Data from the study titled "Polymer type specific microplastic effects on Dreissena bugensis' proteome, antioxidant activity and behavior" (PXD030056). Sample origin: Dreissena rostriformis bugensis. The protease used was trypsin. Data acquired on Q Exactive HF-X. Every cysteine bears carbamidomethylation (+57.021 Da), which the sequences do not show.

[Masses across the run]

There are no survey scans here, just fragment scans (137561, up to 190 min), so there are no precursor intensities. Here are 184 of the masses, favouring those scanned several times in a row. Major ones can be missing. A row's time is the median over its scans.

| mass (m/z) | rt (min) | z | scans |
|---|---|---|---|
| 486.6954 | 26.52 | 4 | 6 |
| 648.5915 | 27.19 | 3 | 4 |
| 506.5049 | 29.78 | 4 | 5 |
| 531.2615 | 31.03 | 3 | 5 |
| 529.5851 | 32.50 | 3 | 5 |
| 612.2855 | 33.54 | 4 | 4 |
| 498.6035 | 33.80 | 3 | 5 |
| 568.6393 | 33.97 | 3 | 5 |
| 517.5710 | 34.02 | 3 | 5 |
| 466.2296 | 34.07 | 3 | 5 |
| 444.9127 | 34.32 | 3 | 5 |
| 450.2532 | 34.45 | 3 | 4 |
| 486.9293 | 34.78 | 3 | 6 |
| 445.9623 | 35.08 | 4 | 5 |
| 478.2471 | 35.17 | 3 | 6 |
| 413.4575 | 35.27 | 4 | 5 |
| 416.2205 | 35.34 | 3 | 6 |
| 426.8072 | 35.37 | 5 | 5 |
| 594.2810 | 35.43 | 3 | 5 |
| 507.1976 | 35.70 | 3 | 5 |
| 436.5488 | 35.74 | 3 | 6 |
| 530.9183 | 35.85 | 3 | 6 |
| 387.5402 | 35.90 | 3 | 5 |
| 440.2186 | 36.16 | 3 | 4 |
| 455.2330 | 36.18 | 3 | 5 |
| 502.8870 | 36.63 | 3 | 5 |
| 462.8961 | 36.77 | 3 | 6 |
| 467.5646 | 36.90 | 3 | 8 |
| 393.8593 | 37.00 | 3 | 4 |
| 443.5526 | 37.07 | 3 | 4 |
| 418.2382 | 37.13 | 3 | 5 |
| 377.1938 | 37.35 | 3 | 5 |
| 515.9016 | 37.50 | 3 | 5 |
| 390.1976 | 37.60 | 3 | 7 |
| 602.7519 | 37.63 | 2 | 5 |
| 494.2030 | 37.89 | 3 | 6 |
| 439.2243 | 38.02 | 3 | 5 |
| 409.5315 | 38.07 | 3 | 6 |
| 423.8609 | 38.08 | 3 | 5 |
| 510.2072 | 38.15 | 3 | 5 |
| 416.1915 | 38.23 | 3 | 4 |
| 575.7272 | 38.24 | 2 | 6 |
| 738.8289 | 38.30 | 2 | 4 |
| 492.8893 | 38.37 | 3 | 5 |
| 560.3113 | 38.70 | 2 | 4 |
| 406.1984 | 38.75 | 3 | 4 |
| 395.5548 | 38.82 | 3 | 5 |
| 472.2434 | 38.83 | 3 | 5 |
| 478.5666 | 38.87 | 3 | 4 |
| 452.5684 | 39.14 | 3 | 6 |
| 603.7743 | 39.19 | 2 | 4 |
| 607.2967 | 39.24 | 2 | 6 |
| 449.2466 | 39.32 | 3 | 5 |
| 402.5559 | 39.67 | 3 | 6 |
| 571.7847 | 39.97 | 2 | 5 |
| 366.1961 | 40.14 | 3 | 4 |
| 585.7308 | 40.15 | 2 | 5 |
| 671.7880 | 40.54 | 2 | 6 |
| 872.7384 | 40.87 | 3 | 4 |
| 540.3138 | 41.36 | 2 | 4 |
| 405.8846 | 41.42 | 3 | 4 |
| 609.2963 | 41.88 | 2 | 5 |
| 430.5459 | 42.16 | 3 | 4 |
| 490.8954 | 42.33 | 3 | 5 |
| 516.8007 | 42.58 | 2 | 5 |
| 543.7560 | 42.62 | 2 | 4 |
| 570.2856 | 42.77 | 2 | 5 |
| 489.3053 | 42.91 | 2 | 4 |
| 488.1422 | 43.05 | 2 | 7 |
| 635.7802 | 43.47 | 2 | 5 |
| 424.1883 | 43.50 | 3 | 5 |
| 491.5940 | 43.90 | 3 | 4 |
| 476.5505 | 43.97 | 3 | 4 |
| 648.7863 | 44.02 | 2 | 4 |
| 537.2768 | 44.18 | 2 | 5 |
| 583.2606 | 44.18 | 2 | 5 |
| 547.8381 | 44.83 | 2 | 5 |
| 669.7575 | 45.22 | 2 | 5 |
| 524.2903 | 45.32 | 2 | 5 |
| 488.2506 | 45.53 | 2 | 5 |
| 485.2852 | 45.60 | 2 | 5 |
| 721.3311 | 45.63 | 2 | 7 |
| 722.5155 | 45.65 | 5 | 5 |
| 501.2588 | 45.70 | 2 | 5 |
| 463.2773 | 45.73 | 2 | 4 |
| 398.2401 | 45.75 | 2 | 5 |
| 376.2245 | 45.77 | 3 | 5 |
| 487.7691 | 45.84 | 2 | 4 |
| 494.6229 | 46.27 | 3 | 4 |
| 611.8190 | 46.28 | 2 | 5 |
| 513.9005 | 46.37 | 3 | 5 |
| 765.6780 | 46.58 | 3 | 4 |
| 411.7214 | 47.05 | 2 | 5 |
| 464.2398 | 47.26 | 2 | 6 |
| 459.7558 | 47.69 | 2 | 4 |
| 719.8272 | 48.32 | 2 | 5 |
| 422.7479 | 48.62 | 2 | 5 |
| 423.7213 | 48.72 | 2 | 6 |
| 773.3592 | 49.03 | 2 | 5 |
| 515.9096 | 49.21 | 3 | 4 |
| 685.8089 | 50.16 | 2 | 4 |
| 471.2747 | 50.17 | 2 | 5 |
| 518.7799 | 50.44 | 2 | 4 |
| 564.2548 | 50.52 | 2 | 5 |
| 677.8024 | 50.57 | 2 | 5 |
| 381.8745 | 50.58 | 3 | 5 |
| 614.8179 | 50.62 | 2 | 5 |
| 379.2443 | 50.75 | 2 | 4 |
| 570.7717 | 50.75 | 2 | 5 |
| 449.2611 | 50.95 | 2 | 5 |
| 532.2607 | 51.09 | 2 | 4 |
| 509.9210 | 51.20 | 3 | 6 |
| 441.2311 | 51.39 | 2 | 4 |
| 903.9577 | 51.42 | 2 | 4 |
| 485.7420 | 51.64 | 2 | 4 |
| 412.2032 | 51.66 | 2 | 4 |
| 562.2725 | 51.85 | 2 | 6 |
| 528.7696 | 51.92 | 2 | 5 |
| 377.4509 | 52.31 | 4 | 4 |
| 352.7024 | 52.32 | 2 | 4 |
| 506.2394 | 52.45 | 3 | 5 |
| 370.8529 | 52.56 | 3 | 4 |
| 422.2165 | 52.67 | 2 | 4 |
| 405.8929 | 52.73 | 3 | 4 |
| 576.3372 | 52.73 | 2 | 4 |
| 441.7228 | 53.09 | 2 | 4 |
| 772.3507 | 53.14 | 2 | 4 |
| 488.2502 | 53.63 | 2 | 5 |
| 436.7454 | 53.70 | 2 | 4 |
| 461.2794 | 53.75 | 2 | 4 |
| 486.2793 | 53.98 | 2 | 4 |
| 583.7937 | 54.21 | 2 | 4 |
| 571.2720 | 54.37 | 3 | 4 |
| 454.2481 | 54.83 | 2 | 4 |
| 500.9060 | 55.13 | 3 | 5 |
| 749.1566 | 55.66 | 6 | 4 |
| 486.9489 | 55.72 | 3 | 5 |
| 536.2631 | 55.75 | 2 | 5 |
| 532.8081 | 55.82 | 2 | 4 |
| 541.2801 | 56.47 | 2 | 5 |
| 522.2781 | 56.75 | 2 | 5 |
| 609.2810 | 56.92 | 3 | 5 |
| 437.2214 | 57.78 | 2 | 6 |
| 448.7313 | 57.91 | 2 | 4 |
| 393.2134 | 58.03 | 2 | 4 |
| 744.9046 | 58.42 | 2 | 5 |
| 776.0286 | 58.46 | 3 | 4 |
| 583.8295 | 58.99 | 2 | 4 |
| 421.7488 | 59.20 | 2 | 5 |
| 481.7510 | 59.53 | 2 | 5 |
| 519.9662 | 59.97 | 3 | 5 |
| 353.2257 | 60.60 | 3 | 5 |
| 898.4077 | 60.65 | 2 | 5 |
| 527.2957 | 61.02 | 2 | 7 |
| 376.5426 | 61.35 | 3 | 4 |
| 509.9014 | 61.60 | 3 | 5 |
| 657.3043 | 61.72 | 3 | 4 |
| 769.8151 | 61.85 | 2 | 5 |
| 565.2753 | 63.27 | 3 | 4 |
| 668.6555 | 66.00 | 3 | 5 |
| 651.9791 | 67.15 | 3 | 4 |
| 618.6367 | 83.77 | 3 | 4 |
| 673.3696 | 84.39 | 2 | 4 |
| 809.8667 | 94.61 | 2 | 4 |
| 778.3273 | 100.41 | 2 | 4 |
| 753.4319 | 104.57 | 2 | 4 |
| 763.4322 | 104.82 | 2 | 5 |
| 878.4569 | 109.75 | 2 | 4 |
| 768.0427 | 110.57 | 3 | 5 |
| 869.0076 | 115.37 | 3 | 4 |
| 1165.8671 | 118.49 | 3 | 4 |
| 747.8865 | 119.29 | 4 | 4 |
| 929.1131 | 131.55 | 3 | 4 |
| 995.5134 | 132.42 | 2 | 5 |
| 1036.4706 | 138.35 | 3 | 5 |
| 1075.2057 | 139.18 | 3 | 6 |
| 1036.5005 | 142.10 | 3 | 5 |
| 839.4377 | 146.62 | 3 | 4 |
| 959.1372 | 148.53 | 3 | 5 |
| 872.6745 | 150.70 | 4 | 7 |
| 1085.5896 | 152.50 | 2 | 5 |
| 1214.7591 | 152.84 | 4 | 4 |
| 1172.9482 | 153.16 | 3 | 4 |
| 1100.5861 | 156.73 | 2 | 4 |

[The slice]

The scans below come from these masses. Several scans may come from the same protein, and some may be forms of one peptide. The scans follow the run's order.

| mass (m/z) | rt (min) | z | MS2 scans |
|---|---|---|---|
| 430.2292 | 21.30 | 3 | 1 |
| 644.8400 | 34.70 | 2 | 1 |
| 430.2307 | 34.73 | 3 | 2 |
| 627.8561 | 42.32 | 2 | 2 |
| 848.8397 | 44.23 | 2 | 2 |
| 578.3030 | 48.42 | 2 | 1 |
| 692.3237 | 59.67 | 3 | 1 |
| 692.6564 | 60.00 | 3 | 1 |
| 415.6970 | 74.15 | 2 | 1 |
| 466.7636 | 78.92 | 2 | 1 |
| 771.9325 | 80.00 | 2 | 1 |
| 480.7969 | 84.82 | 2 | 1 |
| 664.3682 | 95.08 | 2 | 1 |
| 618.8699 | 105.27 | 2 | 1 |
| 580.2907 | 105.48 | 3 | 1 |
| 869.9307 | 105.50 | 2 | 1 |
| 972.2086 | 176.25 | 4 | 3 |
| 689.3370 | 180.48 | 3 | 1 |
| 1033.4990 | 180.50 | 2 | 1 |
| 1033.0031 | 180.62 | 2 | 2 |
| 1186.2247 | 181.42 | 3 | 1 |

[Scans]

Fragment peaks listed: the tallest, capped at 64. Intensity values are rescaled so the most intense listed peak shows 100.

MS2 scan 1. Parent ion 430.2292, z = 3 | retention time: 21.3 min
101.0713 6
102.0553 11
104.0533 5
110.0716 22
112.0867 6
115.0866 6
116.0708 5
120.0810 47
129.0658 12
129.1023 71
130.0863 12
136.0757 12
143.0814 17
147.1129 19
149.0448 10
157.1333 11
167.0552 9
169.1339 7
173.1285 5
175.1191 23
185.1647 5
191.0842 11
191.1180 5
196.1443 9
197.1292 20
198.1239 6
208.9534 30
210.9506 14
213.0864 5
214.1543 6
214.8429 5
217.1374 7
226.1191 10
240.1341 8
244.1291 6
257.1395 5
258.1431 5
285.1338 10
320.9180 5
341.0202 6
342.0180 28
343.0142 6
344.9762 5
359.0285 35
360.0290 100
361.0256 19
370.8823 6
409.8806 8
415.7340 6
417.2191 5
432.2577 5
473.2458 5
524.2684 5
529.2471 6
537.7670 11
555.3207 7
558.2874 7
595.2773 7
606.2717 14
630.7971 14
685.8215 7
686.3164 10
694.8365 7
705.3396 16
Fragment matches: 101.07 (a1), 102.06 (imm(E)), 129.10 (y1-H2O), 130.09 (y1-NH3), 147.11 (y1), 214.15 (a2), 417.22 (y7^2), 524.27 (y9^2), 606.27 (y5), 705.34 (y6)
Top candidate: QIVDKVEENSK
How sure: 90%

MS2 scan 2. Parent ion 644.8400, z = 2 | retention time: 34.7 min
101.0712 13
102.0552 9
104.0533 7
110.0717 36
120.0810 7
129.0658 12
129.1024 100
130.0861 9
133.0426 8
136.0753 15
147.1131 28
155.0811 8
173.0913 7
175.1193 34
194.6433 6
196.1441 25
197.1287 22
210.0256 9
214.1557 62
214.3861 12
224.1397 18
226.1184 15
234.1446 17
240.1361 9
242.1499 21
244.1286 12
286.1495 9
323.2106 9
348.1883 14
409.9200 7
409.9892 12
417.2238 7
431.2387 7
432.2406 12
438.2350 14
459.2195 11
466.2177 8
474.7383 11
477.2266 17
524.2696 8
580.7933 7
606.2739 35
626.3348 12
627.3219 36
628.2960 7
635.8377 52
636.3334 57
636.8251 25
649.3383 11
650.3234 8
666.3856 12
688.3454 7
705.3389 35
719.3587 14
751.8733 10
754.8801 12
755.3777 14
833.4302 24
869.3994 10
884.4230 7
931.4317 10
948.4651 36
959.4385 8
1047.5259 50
Same neutral mass as scan 1, in a different charge state, but 13 min later. Recurring here: that scan's y1, y5, y6, y7^2 and y9^2.
Fragment matches: 101.07 (a1), 102.06 (imm(E)), 129.10 (y1-H2O), 130.09 (y1-NH3), 147.11 (y1), 214.16 (a2), 224.14 (b2-H2O), 234.14 (y2), 242.15 (b2), 244.13 (internal DK), 323.21 (b3-H2O), 348.19 (y3), 417.22 (y7^2), 438.24 (b4-H2O), 459.22 (y4-H2O), 466.22 (y8-NH3^2), 474.74 (y8^2), 477.23 (y4), 524.27 (y9^2), 606.27 (y5), 635.84 (prec-H2O^2), 636.33 (prec-NH3^2), 666.39 (b6-NH3), 705.34 (y6), 833.43 (y7), 931.43 (y8-NH3), 948.47 (y8), 1047.53 (y9)
Top candidate: QIVDKVEENSK
How sure: 99%

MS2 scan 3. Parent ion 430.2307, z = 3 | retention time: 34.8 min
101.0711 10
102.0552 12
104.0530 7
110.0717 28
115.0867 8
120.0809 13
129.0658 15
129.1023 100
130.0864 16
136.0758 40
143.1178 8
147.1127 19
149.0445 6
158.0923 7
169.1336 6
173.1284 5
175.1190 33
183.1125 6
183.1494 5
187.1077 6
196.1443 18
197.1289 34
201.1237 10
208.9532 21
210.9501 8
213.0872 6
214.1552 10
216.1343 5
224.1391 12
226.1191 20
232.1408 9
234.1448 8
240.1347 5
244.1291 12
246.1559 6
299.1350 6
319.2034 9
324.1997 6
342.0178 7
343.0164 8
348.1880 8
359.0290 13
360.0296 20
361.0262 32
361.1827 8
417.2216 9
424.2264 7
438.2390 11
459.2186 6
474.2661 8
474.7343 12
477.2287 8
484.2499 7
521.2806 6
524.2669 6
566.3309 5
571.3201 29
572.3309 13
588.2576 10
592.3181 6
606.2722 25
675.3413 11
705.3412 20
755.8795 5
Same precursor as scan 1, but 14 min later. Recurring here: scan 1's y1, y5, y6, y7^2 and y9^2.
Fragment matches: 101.07 (a1), 102.06 (imm(E)), 129.10 (y1-H2O), 130.09 (y1-NH3), 147.11 (y1), 214.16 (a2), 216.13 (y2-H2O), 224.14 (b2-H2O), 234.14 (y2), 348.19 (y3), 417.22 (y7^2), 424.23 (prec-H2O^3), 438.24 (b4-H2O), 459.22 (y4-H2O), 474.73 (y8^2), 477.23 (y4), 524.27 (y9^2), 566.33 (b5-H2O), 588.26 (y5-H2O), 606.27 (y5), 705.34 (y6)
Top candidate: QIVDKVEENSK
How sure: 99%

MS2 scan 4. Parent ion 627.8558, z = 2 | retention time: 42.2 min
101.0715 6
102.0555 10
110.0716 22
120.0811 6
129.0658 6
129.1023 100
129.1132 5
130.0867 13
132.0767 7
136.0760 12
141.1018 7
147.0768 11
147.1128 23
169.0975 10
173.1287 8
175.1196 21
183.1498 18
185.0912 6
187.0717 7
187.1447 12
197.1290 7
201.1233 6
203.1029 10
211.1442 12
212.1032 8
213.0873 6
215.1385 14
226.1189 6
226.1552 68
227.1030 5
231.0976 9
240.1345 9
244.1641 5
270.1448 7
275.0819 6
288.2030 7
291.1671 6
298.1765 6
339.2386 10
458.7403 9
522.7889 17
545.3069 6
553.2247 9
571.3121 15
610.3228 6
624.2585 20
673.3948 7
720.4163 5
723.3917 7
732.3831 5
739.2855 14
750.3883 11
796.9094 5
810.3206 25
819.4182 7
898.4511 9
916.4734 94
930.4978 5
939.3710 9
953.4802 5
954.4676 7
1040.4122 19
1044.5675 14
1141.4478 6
Fragment matches: 101.07 (imm(Q)), 102.06 (imm(E)), 129.10 (y1-H2O), 130.09 (y1-NH3), 147.11 (y1), 183.15 (a2), 211.14 (b2), 291.17 (y3), 339.24 (b3), 458.74 (y9^2), 522.79 (y10^2), 571.31 (y11^2), 819.42 (y8), 916.47 (y9), 1044.57 (y10)
Top candidate: LPKPGETLQGSK
How sure: 99%
Likely also present: TGPKPELTEEQKQEIR [z=3] - 175.12 (y1), 288.20 (y2), 545.31 (y4), 610.32 (b6), 673.39 (y5), 930.50 (y7)

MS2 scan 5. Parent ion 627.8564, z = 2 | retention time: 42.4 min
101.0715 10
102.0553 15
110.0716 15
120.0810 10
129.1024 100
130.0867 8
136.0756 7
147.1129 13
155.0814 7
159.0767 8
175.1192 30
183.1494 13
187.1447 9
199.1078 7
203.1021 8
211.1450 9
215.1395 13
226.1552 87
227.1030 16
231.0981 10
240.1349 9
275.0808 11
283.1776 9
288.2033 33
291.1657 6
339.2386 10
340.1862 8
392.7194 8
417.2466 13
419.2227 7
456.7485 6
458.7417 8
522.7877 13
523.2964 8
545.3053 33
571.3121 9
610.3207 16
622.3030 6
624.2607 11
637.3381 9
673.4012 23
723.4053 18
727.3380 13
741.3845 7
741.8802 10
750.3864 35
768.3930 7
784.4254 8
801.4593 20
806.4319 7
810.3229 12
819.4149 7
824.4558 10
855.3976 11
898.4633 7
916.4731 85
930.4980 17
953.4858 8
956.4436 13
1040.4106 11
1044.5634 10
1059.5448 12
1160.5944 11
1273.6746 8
Same precursor as scan 4 and at about the same time. Shared peaks include that scan's y1, y3, y8, y9, y9^2, y10, y10^2 and y11^2.
Fragment matches: 101.07 (imm(Q)), 102.06 (imm(E)), 129.10 (y1-H2O), 130.09 (y1-NH3), 147.11 (y1), 183.15 (a2), 211.15 (b2), 283.18 (internal KPG), 291.17 (y3), 339.24 (b3), 419.22 (y4), 458.74 (y9^2), 522.79 (y10^2), 571.31 (y11^2), 723.41 (b7), 819.41 (y8), 898.46 (y9-H2O), 916.47 (y9), 1044.56 (y10)
Top candidate: LPKPGETLQGSK
How sure: 99%
Likely also present: TGPKPELTEEQKQEIR [z=3] - 159.08 (b2), 175.12 (y1), 288.20 (y2), 417.25 (y3), 545.31 (y4), 610.32 (b6), 673.40 (y5), 801.46 (y6), 824.46 (b8), 930.50 (y7), 1059.54 (y8), 1160.59 (y9), 1273.67 (y10)

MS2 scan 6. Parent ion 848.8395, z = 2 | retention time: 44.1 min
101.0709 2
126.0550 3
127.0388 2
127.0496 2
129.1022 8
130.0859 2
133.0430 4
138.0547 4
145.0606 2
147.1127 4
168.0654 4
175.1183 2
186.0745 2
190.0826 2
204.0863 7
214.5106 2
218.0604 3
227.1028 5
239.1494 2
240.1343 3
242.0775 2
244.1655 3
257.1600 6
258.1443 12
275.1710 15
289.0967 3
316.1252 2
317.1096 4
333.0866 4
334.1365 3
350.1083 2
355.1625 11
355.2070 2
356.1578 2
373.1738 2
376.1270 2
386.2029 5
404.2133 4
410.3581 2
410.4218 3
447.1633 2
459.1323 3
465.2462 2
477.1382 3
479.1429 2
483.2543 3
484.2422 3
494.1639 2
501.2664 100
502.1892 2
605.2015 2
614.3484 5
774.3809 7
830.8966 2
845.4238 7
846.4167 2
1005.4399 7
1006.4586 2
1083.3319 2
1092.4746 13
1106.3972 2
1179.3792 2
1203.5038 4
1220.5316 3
Fragment matches: 101.07 (imm(Q)), 127.05 (b2-H2O), 129.10 (y1-H2O), 130.09 (y1-NH3), 133.04 (imm(C(cam))), 145.06 (b2), 147.11 (y1), 218.06 (internal GC), 227.10 (internal PE), 242.08 (b3-H2O), 257.16 (y2-H2O), 258.14 (y2-NH3), 275.17 (y2), 289.10 (internal CQ), 317.11 (b4), 333.09 (internal DGC), 355.16 (internal PEQ), 376.13 (internal CQS), 386.20 (y3-H2O), 404.21 (y3), 447.16 (internal QSCA), 459.13 (b5-H2O), 477.14 (b5), 483.25 (y4-H2O), 484.24 (y4-NH3), 501.27 (y4), 605.20 (b6), 614.35 (y5), 774.38 (y6), 845.42 (y7), 1005.44 (y8), 1083.33 (b10), 1092.47 (y9), 1179.38 (b11-NH3), 1203.50 (y10-NH3), 1220.53 (y10)
Top candidate: GSDGCQSCACIPEQK
How sure: 99%

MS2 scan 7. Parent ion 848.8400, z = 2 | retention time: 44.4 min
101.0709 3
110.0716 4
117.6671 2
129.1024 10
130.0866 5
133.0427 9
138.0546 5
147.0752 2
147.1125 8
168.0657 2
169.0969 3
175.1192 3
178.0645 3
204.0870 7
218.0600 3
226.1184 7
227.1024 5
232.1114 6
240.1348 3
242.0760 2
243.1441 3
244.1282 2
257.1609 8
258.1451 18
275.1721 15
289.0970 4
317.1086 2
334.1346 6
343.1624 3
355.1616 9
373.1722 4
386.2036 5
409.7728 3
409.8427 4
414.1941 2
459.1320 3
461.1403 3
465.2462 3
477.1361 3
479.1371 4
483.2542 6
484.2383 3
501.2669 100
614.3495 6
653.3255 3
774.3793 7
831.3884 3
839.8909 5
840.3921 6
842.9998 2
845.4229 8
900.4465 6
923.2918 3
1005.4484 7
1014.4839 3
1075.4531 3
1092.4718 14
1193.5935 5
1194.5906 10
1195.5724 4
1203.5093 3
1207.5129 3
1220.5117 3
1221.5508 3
Same precursor as scan 6 and at about the same time. Recurring here: scan 6's y1, y2, y4, y5, y6, y7, y8 and y9.
Fragment matches: 101.07 (imm(Q)), 129.10 (y1-H2O), 130.09 (y1-NH3), 133.04 (imm(C(cam))), 147.11 (y1), 218.06 (internal GC), 227.10 (internal PE), 242.08 (b3-H2O), 257.16 (y2-H2O), 258.15 (y2-NH3), 275.17 (y2), 289.10 (internal CQ), 317.11 (b4), 355.16 (internal PEQ), 386.20 (y3-H2O), 459.13 (b5-H2O), 461.14 (internal DGCQ), 477.14 (b5), 479.14 (internal SCAC), 483.25 (y4-H2O), 484.24 (y4-NH3), 501.27 (y4), 614.35 (y5), 774.38 (y6), 845.42 (y7), 923.29 (b9), 1005.45 (y8), 1075.45 (y9-NH3), 1092.47 (y9), 1203.51 (y10-NH3)
Top candidate: GSDGCQSCACIPEQK
How sure: 99%

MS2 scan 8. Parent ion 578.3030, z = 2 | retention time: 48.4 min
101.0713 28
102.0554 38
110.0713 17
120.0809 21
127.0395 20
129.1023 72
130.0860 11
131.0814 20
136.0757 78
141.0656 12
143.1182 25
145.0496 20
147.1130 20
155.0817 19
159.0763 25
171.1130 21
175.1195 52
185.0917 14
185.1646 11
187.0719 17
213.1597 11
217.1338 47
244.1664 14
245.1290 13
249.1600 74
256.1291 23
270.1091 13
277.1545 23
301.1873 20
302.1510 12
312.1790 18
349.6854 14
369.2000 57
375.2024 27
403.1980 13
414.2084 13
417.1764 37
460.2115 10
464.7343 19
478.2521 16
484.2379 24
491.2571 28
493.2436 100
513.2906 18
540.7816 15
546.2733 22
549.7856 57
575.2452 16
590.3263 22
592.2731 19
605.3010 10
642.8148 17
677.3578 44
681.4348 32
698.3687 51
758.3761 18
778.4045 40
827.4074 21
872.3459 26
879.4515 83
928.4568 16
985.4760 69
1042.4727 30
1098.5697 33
Fragment matches: 136.08 (imm(Y)), 175.12 (y1), 249.16 (a2), 277.15 (b2), 491.26 (y4), 590.33 (y5), 677.36 (y6), 778.40 (y7), 879.45 (y8)
Top candidate: LYTTSVTTNR
How sure: 95%

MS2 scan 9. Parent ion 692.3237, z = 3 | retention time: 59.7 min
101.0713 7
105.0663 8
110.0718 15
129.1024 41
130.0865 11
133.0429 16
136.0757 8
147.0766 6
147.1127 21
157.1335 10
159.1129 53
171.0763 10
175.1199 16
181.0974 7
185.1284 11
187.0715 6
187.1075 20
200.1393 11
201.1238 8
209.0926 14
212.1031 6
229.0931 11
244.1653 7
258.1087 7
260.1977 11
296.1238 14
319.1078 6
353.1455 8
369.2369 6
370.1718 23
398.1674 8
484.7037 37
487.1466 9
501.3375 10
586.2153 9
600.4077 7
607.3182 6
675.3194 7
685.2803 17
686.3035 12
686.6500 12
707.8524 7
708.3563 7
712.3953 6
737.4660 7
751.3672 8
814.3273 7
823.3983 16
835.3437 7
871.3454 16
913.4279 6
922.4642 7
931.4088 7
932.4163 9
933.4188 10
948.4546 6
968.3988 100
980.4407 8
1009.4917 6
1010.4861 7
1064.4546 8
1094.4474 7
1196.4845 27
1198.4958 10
Fragment matches: 101.07 (a1), 110.07 (imm(H)), 129.10 (y1-H2O), 130.09 (y1-NH3), 133.04 (imm(C(cam))), 147.11 (y1), 209.09 (b2-NH3), 260.20 (y2), 296.12 (b3-NH3), 369.24 (y6^2), 501.34 (y4), 600.41 (y5), 686.65 (prec-NH3^3), 707.85 (y12^2), 708.36 (y12^2 13C), 737.47 (y6), 751.37 (y13^2), 835.34 (b15-H2O^2)
Top candidate: QPSCTSGCEETTHVIQLK
How sure: 90%

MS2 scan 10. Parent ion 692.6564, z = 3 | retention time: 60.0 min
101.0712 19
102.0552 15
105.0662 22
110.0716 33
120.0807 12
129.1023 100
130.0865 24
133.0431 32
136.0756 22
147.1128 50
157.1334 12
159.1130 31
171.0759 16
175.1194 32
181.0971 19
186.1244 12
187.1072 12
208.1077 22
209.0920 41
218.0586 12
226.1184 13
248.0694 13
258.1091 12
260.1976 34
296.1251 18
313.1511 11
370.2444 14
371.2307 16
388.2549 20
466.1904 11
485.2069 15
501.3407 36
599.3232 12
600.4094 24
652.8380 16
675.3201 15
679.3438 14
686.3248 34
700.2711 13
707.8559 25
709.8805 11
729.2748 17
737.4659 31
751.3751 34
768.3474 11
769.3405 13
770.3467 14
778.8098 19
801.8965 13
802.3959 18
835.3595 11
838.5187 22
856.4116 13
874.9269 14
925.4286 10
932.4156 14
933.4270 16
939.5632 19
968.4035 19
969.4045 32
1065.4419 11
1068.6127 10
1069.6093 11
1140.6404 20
Fragment matches: 101.07 (a1), 102.06 (imm(E)), 110.07 (imm(H)), 129.10 (y1-H2O), 130.09 (y1-NH3), 133.04 (imm(C(cam))), 147.11 (y1), 208.11 (b2-H2O), 209.09 (b2-NH3), 218.06 (internal GC), 226.12 (b2), 248.07 (internal SC), 260.20 (y2), 296.13 (b3-NH3), 313.15 (b3), 370.24 (y3-H2O), 371.23 (y3-NH3), 388.25 (y3), 501.34 (y4), 599.32 (y10^2), 600.41 (y5), 679.34 (y11^2), 686.32 (prec-H2O^3), 700.27 (b7-H2O), 707.86 (y12^2), 729.27 (b13-H2O^2), 737.47 (y6), 751.38 (y13^2), 778.81 (b14-H2O^2), 801.90 (y14^2), 802.40 (y14^2 13C), 835.36 (b15-H2O^2), 838.52 (y7), 925.43 (y16^2), 939.56 (y8), 1068.61 (y9), 1069.61 (y9 13C)
Top candidate: QPSCTSGCEETTHVIQLK isolated at M+1
How sure: 99%

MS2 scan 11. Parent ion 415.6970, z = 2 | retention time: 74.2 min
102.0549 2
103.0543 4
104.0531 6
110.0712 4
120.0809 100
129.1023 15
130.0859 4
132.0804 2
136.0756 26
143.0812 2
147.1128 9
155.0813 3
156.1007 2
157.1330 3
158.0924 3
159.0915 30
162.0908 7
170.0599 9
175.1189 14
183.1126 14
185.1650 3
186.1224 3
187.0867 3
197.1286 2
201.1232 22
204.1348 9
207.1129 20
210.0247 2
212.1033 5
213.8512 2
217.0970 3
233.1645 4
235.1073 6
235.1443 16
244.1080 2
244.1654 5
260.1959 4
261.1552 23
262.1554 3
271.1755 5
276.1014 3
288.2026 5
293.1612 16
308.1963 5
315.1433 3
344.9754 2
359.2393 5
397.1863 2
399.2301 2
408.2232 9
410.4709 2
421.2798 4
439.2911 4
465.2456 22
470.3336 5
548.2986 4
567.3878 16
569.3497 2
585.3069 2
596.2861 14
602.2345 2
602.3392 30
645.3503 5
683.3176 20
Fragment matches: 104.05 (imm(M)), 120.08 (imm(F)), 129.10 (y1-H2O), 130.09 (y1-NH3), 147.11 (y1), 186.12 (y2-H2O), 204.13 (y2), 207.11 (a2), 217.10 (b2-H2O), 235.11 (b2), 261.16 (y3), 276.10 (internal SMG), 408.22 (y4), 465.25 (y5), 596.29 (y6), 683.32 (y7)
Top candidate: FSMGFGGK
How sure: 99%

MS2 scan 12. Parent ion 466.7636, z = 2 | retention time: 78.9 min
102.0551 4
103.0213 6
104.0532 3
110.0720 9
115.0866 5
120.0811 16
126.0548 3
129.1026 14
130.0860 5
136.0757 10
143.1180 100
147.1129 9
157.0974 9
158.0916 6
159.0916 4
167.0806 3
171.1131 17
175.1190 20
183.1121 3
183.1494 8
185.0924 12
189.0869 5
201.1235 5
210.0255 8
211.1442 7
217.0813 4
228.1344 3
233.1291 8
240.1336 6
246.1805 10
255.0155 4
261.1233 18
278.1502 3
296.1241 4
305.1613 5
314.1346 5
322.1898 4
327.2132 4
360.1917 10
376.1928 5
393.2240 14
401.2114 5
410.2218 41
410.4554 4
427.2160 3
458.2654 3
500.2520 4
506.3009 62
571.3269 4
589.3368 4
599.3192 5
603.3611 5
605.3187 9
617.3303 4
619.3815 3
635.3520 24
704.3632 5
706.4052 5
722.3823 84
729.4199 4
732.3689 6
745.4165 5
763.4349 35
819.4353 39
Fragment matches: 102.06 (imm(E)), 120.08 (imm(F)), 157.10 (internal PS-CO), 158.09 (y1-NH3), 167.08 (internal PS-H2O), 175.12 (y1), 183.15 (a2), 185.09 (internal PS), 189.09 (internal SE-CO), 211.14 (b2), 217.08 (internal SE), 296.12 (internal PSE-H2O), 305.16 (y2-NH3), 314.13 (internal PSE), 322.19 (y2), 393.22 (y3), 410.22 (y7^2), 427.22 (b4), 635.35 (y5), 722.38 (y6), 819.44 (y7)
Top candidate: IPSELAFR
How sure: 99%

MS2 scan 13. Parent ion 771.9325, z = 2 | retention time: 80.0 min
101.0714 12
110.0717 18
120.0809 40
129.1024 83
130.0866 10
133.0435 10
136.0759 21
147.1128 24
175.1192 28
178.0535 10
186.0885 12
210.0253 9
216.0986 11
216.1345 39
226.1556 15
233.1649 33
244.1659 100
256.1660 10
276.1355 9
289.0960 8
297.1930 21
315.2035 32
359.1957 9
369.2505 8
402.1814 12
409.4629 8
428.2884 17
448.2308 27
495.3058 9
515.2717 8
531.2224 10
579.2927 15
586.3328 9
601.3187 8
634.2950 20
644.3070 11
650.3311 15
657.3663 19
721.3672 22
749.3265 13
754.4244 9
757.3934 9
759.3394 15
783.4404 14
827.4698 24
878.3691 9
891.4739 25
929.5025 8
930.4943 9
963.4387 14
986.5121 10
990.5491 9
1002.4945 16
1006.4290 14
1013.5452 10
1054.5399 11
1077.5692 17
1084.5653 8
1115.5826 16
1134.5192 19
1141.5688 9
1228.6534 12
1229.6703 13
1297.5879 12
Fragment matches: 101.07 (imm(Q)), 129.10 (y1-H2O), 130.09 (y1-NH3), 133.04 (imm(C(cam))), 147.11 (y1), 216.13 (b2), 226.16 (y2-H2O), 244.17 (y2), 297.19 (b3-H2O), 315.20 (b3), 359.20 (y3), 402.18 (internal ICQ), 428.29 (b4), 531.22 (internal CQLE), 601.32 (y5), 1002.49 (y8), 1115.58 (y9), 1228.65 (y10)
Top candidate: SKVIICQLEIDPK
How sure: 99%

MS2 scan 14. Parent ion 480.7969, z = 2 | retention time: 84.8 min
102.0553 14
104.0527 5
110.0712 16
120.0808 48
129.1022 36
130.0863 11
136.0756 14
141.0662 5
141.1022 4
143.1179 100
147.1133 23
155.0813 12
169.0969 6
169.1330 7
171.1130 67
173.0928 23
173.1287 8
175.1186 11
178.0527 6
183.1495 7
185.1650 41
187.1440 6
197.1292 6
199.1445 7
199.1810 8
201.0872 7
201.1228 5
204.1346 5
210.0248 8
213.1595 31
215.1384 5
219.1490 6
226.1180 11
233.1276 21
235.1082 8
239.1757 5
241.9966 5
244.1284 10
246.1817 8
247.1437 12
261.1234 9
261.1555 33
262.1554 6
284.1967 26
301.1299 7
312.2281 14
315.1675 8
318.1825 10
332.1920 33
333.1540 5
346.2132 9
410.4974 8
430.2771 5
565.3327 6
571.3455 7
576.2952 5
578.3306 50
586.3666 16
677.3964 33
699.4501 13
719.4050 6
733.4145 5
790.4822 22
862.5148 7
Fragment matches: 120.08 (imm(F)), 129.10 (y1-H2O), 130.09 (y1-NH3), 143.12 (a2), 147.11 (y1), 171.11 (b2), 185.17 (internal VL-CO), 199.14 (internal VV), 213.16 (internal VL), 219.15 (internal VF-CO), 244.13 (y2-NH3), 247.14 (internal VF), 261.16 (y2), 284.20 (b3), 312.23 (internal VLV), 315.17 (y3-NH3), 318.18 (internal VFA), 332.19 (y3), 333.15 (internal FAN), 346.21 (internal VVF), 578.33 (y5), 677.40 (y6), 790.48 (y7)
Top candidate: AVLVVFANK
How sure: 95%

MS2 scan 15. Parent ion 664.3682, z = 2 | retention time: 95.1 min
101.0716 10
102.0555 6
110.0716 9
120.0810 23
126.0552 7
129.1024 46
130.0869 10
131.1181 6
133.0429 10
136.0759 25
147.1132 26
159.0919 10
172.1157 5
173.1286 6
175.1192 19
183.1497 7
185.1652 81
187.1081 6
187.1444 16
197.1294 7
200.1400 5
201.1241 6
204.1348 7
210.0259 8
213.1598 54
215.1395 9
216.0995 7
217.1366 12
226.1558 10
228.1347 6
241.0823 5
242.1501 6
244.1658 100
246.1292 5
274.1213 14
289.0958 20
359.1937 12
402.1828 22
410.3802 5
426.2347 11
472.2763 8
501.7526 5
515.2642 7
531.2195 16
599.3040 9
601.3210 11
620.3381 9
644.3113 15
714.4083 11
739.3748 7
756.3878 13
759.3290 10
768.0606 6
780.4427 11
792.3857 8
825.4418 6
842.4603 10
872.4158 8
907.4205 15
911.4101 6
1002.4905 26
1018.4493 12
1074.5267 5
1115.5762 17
Against scan 13, the neutral mass is about 215.13 Da lighter. The peaks in common include that scan's y1, y2, y3, y5, y8 and y9. Moved by the same mass: that scan's b4 to 213.16 (b2 here).
Fragment matches: 101.07 (imm(Q)), 102.06 (imm(E)), 129.10 (y1-H2O), 130.09 (y1-NH3), 133.04 (imm(C(cam))), 147.11 (y1), 185.17 (a2), 213.16 (b2), 226.16 (y2-H2O), 242.15 (internal QL), 244.17 (y2), 246.13 (internal IC-CO), 274.12 (internal IC), 289.10 (internal CQ), 359.19 (y3), 402.18 (internal ICQ), 472.28 (y4), 501.75 (y8^2), 515.26 (internal IICQ), 601.32 (y5), 714.41 (y6), 825.44 (y7-NH3), 842.46 (y7), 1002.49 (y8), 1115.58 (y9)
Top candidate: VIICQLEIDPK
How sure: 99%

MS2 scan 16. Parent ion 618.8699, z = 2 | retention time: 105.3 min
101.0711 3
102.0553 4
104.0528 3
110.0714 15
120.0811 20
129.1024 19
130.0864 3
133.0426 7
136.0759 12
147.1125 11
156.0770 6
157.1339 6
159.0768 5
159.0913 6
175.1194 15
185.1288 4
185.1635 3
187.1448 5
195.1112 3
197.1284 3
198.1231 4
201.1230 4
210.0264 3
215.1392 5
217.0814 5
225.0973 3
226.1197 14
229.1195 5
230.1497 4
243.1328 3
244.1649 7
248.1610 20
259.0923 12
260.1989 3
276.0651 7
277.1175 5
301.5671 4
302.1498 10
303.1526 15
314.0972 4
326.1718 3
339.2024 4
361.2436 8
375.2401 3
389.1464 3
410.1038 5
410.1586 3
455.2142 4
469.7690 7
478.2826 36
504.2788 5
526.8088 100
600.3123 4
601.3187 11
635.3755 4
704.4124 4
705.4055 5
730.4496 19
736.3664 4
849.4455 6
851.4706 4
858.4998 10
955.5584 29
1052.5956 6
Fragment matches: 101.07 (imm(Q)), 102.06 (imm(E)), 157.13 (a2), 175.12 (y1), 185.13 (b2), 195.11 (internal PP), 198.12 (internal PQ-CO), 201.12 (internal LS), 215.14 (internal LE-CO), 226.12 (internal PQ), 243.13 (internal LE), 339.20 (internal PQI), 375.24 (y3), 469.77 (y8-NH3^2), 478.28 (y8^2), 504.28 (y4), 526.81 (y9^2), 730.45 (y6), 858.50 (y7), 955.56 (y8)
Top candidate: LAPPQILELSR
How sure: 99%

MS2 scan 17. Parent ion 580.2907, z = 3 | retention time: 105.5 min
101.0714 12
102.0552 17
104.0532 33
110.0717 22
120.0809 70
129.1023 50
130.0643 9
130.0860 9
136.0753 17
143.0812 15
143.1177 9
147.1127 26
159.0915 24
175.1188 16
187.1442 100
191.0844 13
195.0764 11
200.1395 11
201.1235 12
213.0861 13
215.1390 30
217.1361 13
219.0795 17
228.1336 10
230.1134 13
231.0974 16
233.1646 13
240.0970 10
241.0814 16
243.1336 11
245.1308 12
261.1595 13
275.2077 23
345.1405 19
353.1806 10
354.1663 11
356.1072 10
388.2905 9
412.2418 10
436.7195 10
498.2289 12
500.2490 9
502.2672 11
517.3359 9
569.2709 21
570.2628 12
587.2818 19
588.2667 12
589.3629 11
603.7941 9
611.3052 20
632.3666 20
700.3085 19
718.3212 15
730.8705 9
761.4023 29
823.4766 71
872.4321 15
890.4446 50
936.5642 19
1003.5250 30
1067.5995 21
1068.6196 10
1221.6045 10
Fragment matches: 101.07 (a1), 102.06 (imm(E)), 104.05 (imm(M)), 120.08 (imm(F)), 129.10 (y1-H2O), 130.09 (y1-NH3), 147.11 (y1), 191.08 (internal SM-CO), 215.14 (internal EL-CO), 217.14 (internal ML-CO), 219.08 (internal SM), 230.11 (a2), 233.16 (internal LF-CO), 240.10 (b2-H2O), 241.08 (b2-NH3), 243.13 (internal EL), 245.13 (internal ML), 261.16 (internal LF), 275.21 (y2), 353.18 (b3-H2O), 354.17 (b3-NH3), 388.29 (y3), 436.72 (y7-H2O^2), 500.25 (b4-H2O), 502.27 (y8^2), 517.34 (y4), 587.28 (b5-H2O), 588.27 (b5-NH3), 611.31 (y10^2), 632.37 (y5), 718.32 (b6-H2O), 761.40 (y6), 872.43 (y7-H2O), 890.44 (y7), 1003.53 (y8), 1221.60 (y10)
Top candidate: QELFSMLEEDELKK
How sure: 99%

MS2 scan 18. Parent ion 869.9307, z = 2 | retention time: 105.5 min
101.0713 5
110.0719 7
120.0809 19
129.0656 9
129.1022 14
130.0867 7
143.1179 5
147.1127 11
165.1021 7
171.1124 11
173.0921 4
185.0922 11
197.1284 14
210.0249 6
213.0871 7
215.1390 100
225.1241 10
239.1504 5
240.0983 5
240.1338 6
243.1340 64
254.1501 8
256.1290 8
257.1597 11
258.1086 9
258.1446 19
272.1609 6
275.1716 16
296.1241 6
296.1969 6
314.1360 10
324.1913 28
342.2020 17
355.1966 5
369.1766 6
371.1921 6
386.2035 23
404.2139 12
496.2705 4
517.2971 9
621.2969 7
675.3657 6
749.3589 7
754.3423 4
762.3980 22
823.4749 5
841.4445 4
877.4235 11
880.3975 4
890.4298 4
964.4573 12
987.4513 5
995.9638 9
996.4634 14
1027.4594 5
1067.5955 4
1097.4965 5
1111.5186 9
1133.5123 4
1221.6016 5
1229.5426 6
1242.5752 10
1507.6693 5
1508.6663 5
Fragment matches: 101.07 (a1), 120.08 (imm(F)), 129.10 (y1-H2O), 130.09 (y1-NH3), 147.11 (y1), 240.10 (b2-H2O), 258.11 (b2), 371.19 (b3), 1221.60 (y10)
Top candidate: QELFSMLEEDELKK
How sure: 90%

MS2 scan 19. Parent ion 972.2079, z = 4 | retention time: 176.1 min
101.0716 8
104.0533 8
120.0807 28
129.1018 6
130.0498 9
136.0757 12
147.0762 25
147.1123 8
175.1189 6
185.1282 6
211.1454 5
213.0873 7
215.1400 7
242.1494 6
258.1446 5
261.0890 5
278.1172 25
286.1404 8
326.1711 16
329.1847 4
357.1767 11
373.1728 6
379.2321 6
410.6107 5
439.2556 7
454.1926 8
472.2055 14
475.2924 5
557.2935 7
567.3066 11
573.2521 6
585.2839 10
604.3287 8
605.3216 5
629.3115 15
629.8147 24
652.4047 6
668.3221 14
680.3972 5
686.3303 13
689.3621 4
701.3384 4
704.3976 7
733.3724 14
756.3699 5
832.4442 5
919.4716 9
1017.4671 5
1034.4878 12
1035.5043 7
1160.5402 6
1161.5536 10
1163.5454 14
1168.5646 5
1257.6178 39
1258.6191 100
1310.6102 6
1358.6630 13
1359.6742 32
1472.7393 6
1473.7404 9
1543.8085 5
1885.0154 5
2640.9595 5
Fragment matches: none
Top candidate: no reliable match

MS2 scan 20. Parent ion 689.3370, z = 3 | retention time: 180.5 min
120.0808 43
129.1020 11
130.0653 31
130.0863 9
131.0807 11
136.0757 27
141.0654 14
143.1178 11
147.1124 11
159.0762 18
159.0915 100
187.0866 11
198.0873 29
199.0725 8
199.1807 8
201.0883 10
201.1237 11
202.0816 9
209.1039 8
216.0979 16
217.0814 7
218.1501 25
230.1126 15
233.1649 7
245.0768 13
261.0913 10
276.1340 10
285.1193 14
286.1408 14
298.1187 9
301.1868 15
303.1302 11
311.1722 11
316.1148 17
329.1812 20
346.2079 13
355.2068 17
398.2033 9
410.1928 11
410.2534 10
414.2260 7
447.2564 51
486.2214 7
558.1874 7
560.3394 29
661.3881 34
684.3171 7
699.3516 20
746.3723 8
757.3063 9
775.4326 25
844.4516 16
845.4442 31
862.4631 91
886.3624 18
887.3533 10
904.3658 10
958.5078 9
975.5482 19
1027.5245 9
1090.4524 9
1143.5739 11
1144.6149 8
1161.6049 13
Fragment matches: 129.10 (y1-H2O), 130.09 (y1-NH3), 131.08 (a2), 141.07 (b2-H2O), 147.11 (y1), 159.08 (b2), 159.09 (imm(W)), 198.09 (b3-H2O), 201.09 (internal EA), 201.12 (y2-NH3), 202.08 (internal SN), 216.10 (b3), 217.08 (internal DE-CO), 218.15 (y2), 230.11 (internal TQ), 245.08 (internal DE), 261.09 (internal ME), 285.12 (internal SNT-H2O), 286.14 (internal GLD), 301.19 (a4), 303.13 (internal SNT), 311.17 (b4-H2O), 316.11 (internal DEA), 329.18 (b4), 346.21 (y3), 447.26 (y4), 560.34 (y5), 661.39 (y6), 775.43 (y7), 844.45 (y8-H2O), 845.44 (y8-NH3), 862.46 (y8), 886.36 (b9-H2O), 904.37 (b9), 975.55 (y9), 1090.45 (b10)
Top candidate: GTGLDEAMEWLSNTLTQAK isolated at M+1
How sure: 99%

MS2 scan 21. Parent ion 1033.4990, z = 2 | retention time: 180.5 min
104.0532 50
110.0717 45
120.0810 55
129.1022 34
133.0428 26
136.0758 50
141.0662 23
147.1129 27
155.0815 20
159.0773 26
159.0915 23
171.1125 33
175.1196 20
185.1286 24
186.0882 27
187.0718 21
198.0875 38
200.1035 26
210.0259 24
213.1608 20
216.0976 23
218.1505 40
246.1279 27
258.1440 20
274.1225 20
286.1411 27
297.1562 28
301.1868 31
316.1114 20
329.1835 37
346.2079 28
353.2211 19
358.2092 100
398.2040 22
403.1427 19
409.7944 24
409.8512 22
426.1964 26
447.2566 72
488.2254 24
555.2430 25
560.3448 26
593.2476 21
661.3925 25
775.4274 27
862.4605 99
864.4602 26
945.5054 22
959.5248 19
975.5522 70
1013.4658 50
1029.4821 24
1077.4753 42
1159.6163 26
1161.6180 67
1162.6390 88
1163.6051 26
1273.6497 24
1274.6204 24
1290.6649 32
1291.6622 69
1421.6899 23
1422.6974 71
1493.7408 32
Fragment matches: 104.05 (imm(M)), 129.10 (y1-H2O), 141.07 (b2-H2O), 147.11 (y1), 159.08 (b2), 159.09 (imm(W)), 198.09 (b3-H2O), 216.10 (b3), 218.15 (y2), 286.14 (internal GLD), 301.19 (a4), 316.11 (internal DEA), 329.18 (b4), 346.21 (y3), 426.20 (b5-H2O), 447.26 (y4), 555.24 (b6-H2O), 560.34 (y5), 661.39 (y6), 775.43 (y7), 862.46 (y8), 975.55 (y9), 1161.62 (y10), 1273.65 (y11-NH3), 1290.66 (y11), 1291.66 (y11 13C), 1421.69 (y12), 1422.70 (y12 13C)
Top candidate: GTGLDEAMEWLSNTLTQAK isolated at M+1
How sure: 99%

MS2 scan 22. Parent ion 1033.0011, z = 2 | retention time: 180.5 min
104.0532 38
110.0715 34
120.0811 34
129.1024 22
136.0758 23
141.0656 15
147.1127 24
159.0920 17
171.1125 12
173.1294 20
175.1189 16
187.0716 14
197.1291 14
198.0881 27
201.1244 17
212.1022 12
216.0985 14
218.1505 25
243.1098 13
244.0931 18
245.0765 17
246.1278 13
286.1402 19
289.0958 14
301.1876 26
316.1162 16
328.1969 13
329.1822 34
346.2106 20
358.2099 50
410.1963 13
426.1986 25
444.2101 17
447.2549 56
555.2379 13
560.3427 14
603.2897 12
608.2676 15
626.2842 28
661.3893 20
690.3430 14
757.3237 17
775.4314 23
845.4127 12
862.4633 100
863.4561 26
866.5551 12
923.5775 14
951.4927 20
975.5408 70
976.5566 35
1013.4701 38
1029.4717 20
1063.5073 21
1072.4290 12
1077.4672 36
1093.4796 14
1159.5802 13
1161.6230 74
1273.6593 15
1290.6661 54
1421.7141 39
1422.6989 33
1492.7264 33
Fragment matches: 104.05 (imm(M)), 129.10 (y1-H2O), 141.07 (b2-H2O), 147.11 (y1), 159.09 (imm(W)), 171.11 (internal GL), 198.09 (b3-H2O), 201.12 (y2-NH3), 216.10 (b3), 218.15 (y2), 245.08 (internal DE), 286.14 (internal GLD), 301.19 (a4), 316.12 (internal DEA), 328.20 (y3-H2O), 329.18 (b4), 346.21 (y3), 426.20 (b5-H2O), 444.21 (b5), 447.25 (y4), 555.24 (b6-H2O), 560.34 (y5), 626.28 (b7-H2O), 661.39 (y6), 757.32 (b8-H2O), 775.43 (y7), 862.46 (y8), 975.54 (y9), 1072.43 (b10-H2O), 1161.62 (y10), 1273.66 (y11-NH3), 1290.67 (y11), 1421.71 (y12), 1492.73 (y13)
Top candidate: GTGLDEAMEWLSNTLTQAK
How sure: 99%

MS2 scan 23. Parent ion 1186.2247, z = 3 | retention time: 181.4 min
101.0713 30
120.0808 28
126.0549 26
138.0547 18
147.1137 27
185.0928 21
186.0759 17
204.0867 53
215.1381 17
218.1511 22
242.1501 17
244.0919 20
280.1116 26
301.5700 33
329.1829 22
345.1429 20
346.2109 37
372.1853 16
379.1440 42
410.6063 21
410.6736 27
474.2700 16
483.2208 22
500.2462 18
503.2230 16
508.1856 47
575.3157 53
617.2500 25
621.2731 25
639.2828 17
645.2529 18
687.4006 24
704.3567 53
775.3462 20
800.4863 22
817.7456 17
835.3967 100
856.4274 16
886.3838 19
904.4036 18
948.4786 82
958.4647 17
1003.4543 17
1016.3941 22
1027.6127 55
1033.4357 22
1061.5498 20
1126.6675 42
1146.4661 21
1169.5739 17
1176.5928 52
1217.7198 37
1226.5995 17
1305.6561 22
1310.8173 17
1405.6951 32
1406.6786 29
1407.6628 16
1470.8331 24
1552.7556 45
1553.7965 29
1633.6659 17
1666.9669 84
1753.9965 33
Fragment matches: 101.07 (imm(Q)), 120.08 (imm(F)), 147.11 (y1), 185.09 (b2-H2O), 218.15 (y2), 329.18 (y3-NH3), 345.14 (internal TQD), 346.21 (y3), 372.19 (internal SGNL), 474.27 (y4), 575.32 (y5), 704.36 (y6), 775.35 (b7), 835.40 (y7), 886.38 (b8-H2O), 904.40 (b8), 948.48 (y8), 1016.39 (b9-NH3), 1033.44 (b9), 1061.55 (y9), 1146.47 (b10-H2O), 1176.59 (y10), 1405.70 (y12), 1552.76 (y13)
Top candidate: TTTNDELEEMLESGNLQVFTQDIIMETQQAK
How sure: 99%

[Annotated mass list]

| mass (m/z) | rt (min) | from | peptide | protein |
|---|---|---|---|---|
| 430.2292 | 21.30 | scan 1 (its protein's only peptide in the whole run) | QIVDKVEENSK | Uncharacterized protein (A0A9D4H6J1) (rests on one peptide) |
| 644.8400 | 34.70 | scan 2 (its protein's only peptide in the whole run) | QIVDKVEENSK | Uncharacterized protein (A0A9D4H6J1) (rests on one peptide) |
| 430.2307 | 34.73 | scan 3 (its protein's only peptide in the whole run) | QIVDKVEENSK | Uncharacterized protein (A0A9D4H6J1) (rests on one peptide) |
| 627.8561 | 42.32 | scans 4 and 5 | LPKPGETLQGSK | Ribokinase (A0A9D4R1C1) |
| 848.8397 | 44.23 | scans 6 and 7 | GSDGCQSCACIPEQK | Antistasin-like domain-containing protein (A0A9D4LLM9) |
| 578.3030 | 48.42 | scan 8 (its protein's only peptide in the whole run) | LYTTSVTTNR | SH3 domain-binding glutamic acid-rich-like protein (A0A9D4H845) (rests on one peptide) |
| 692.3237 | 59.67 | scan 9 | QPSCTSGCEETTHVIQLK | Antistasin-like domain-containing protein (A0A9D4LLM9) |
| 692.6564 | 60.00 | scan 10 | QPSCTSGCEETTHVIQLK isolated at M+1 | Antistasin-like domain-containing protein (A0A9D4LLM9) |
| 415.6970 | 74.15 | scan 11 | FSMGFGGK | Ribokinase (A0A9D4R1C1) |
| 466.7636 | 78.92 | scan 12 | IPSELAFR | Nudix hydrolase domain-containing protein (A0A9D4IIY5) |
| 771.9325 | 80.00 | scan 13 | SKVIICQLEIDPK | Ribokinase (A0A9D4R1C1) |
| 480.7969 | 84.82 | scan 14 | AVLVVFANK | ADP-ribosylation factor-like protein 1 (A0A9D4S059) |
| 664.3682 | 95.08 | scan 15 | VIICQLEIDPK | Ribokinase (A0A9D4R1C1) |
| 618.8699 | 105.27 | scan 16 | LAPPQILELSR | Nudix hydrolase domain-containing protein (A0A9D4IIY5) |
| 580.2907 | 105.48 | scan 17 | QELFSMLEEDELKK | ADP-ribosylation factor-like protein 1 (A0A9D4S059) |
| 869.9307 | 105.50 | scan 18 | QELFSMLEEDELKK | ADP-ribosylation factor-like protein 1 (A0A9D4S059) |
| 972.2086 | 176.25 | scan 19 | unknown | - |
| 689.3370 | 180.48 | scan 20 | GTGLDEAMEWLSNTLTQAK isolated at M+1 | ADP-ribosylation factor-like protein 1 (A0A9D4S059) |
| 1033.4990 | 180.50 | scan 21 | GTGLDEAMEWLSNTLTQAK isolated at M+1 | ADP-ribosylation factor-like protein 1 (A0A9D4S059) |
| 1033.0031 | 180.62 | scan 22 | GTGLDEAMEWLSNTLTQAK | ADP-ribosylation factor-like protein 1 (A0A9D4S059) |
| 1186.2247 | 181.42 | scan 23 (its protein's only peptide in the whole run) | TTTNDELEEMLESGNLQVFTQDIIMETQQAK | t-SNARE coiled-coil homology domain-containing protein (A0A9D4N7W2) (rests on one peptide) |

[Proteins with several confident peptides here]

- Scans 4, 5, 11, 13 and 15: 4 peptides of Ribokinase (DPMN_093789, A0A9D4R1C1, Dreissena polymorpha). These scans cover residues 20-39 and 131-143 of its 311 residues.
- Scans 6, 7, 9 and 10: 2 peptides of Antistasin-like domain-containing protein (DPMN_022896, A0A9D4LLM9, Dreissena polymorpha). These scans cover residues 176-190 and 1235-1252 of its 1359 residues.
- Scans 12 and 16: 2 peptides of Nudix hydrolase domain-containing protein (DPMN_175638, A0A9D4IIY5, Dreissena polymorpha). These scans cover residues 107-114 and 252-262 of its 381 residues.
- Scans 14, 17, 18, 20, 21 and 22: 3 peptides of ADP-ribosylation factor-like protein 1 (DPMN_009550, A0A9D4S059, Dreissena polymorpha). These scans cover residues 104-126 and 162-180 of its 180 residues.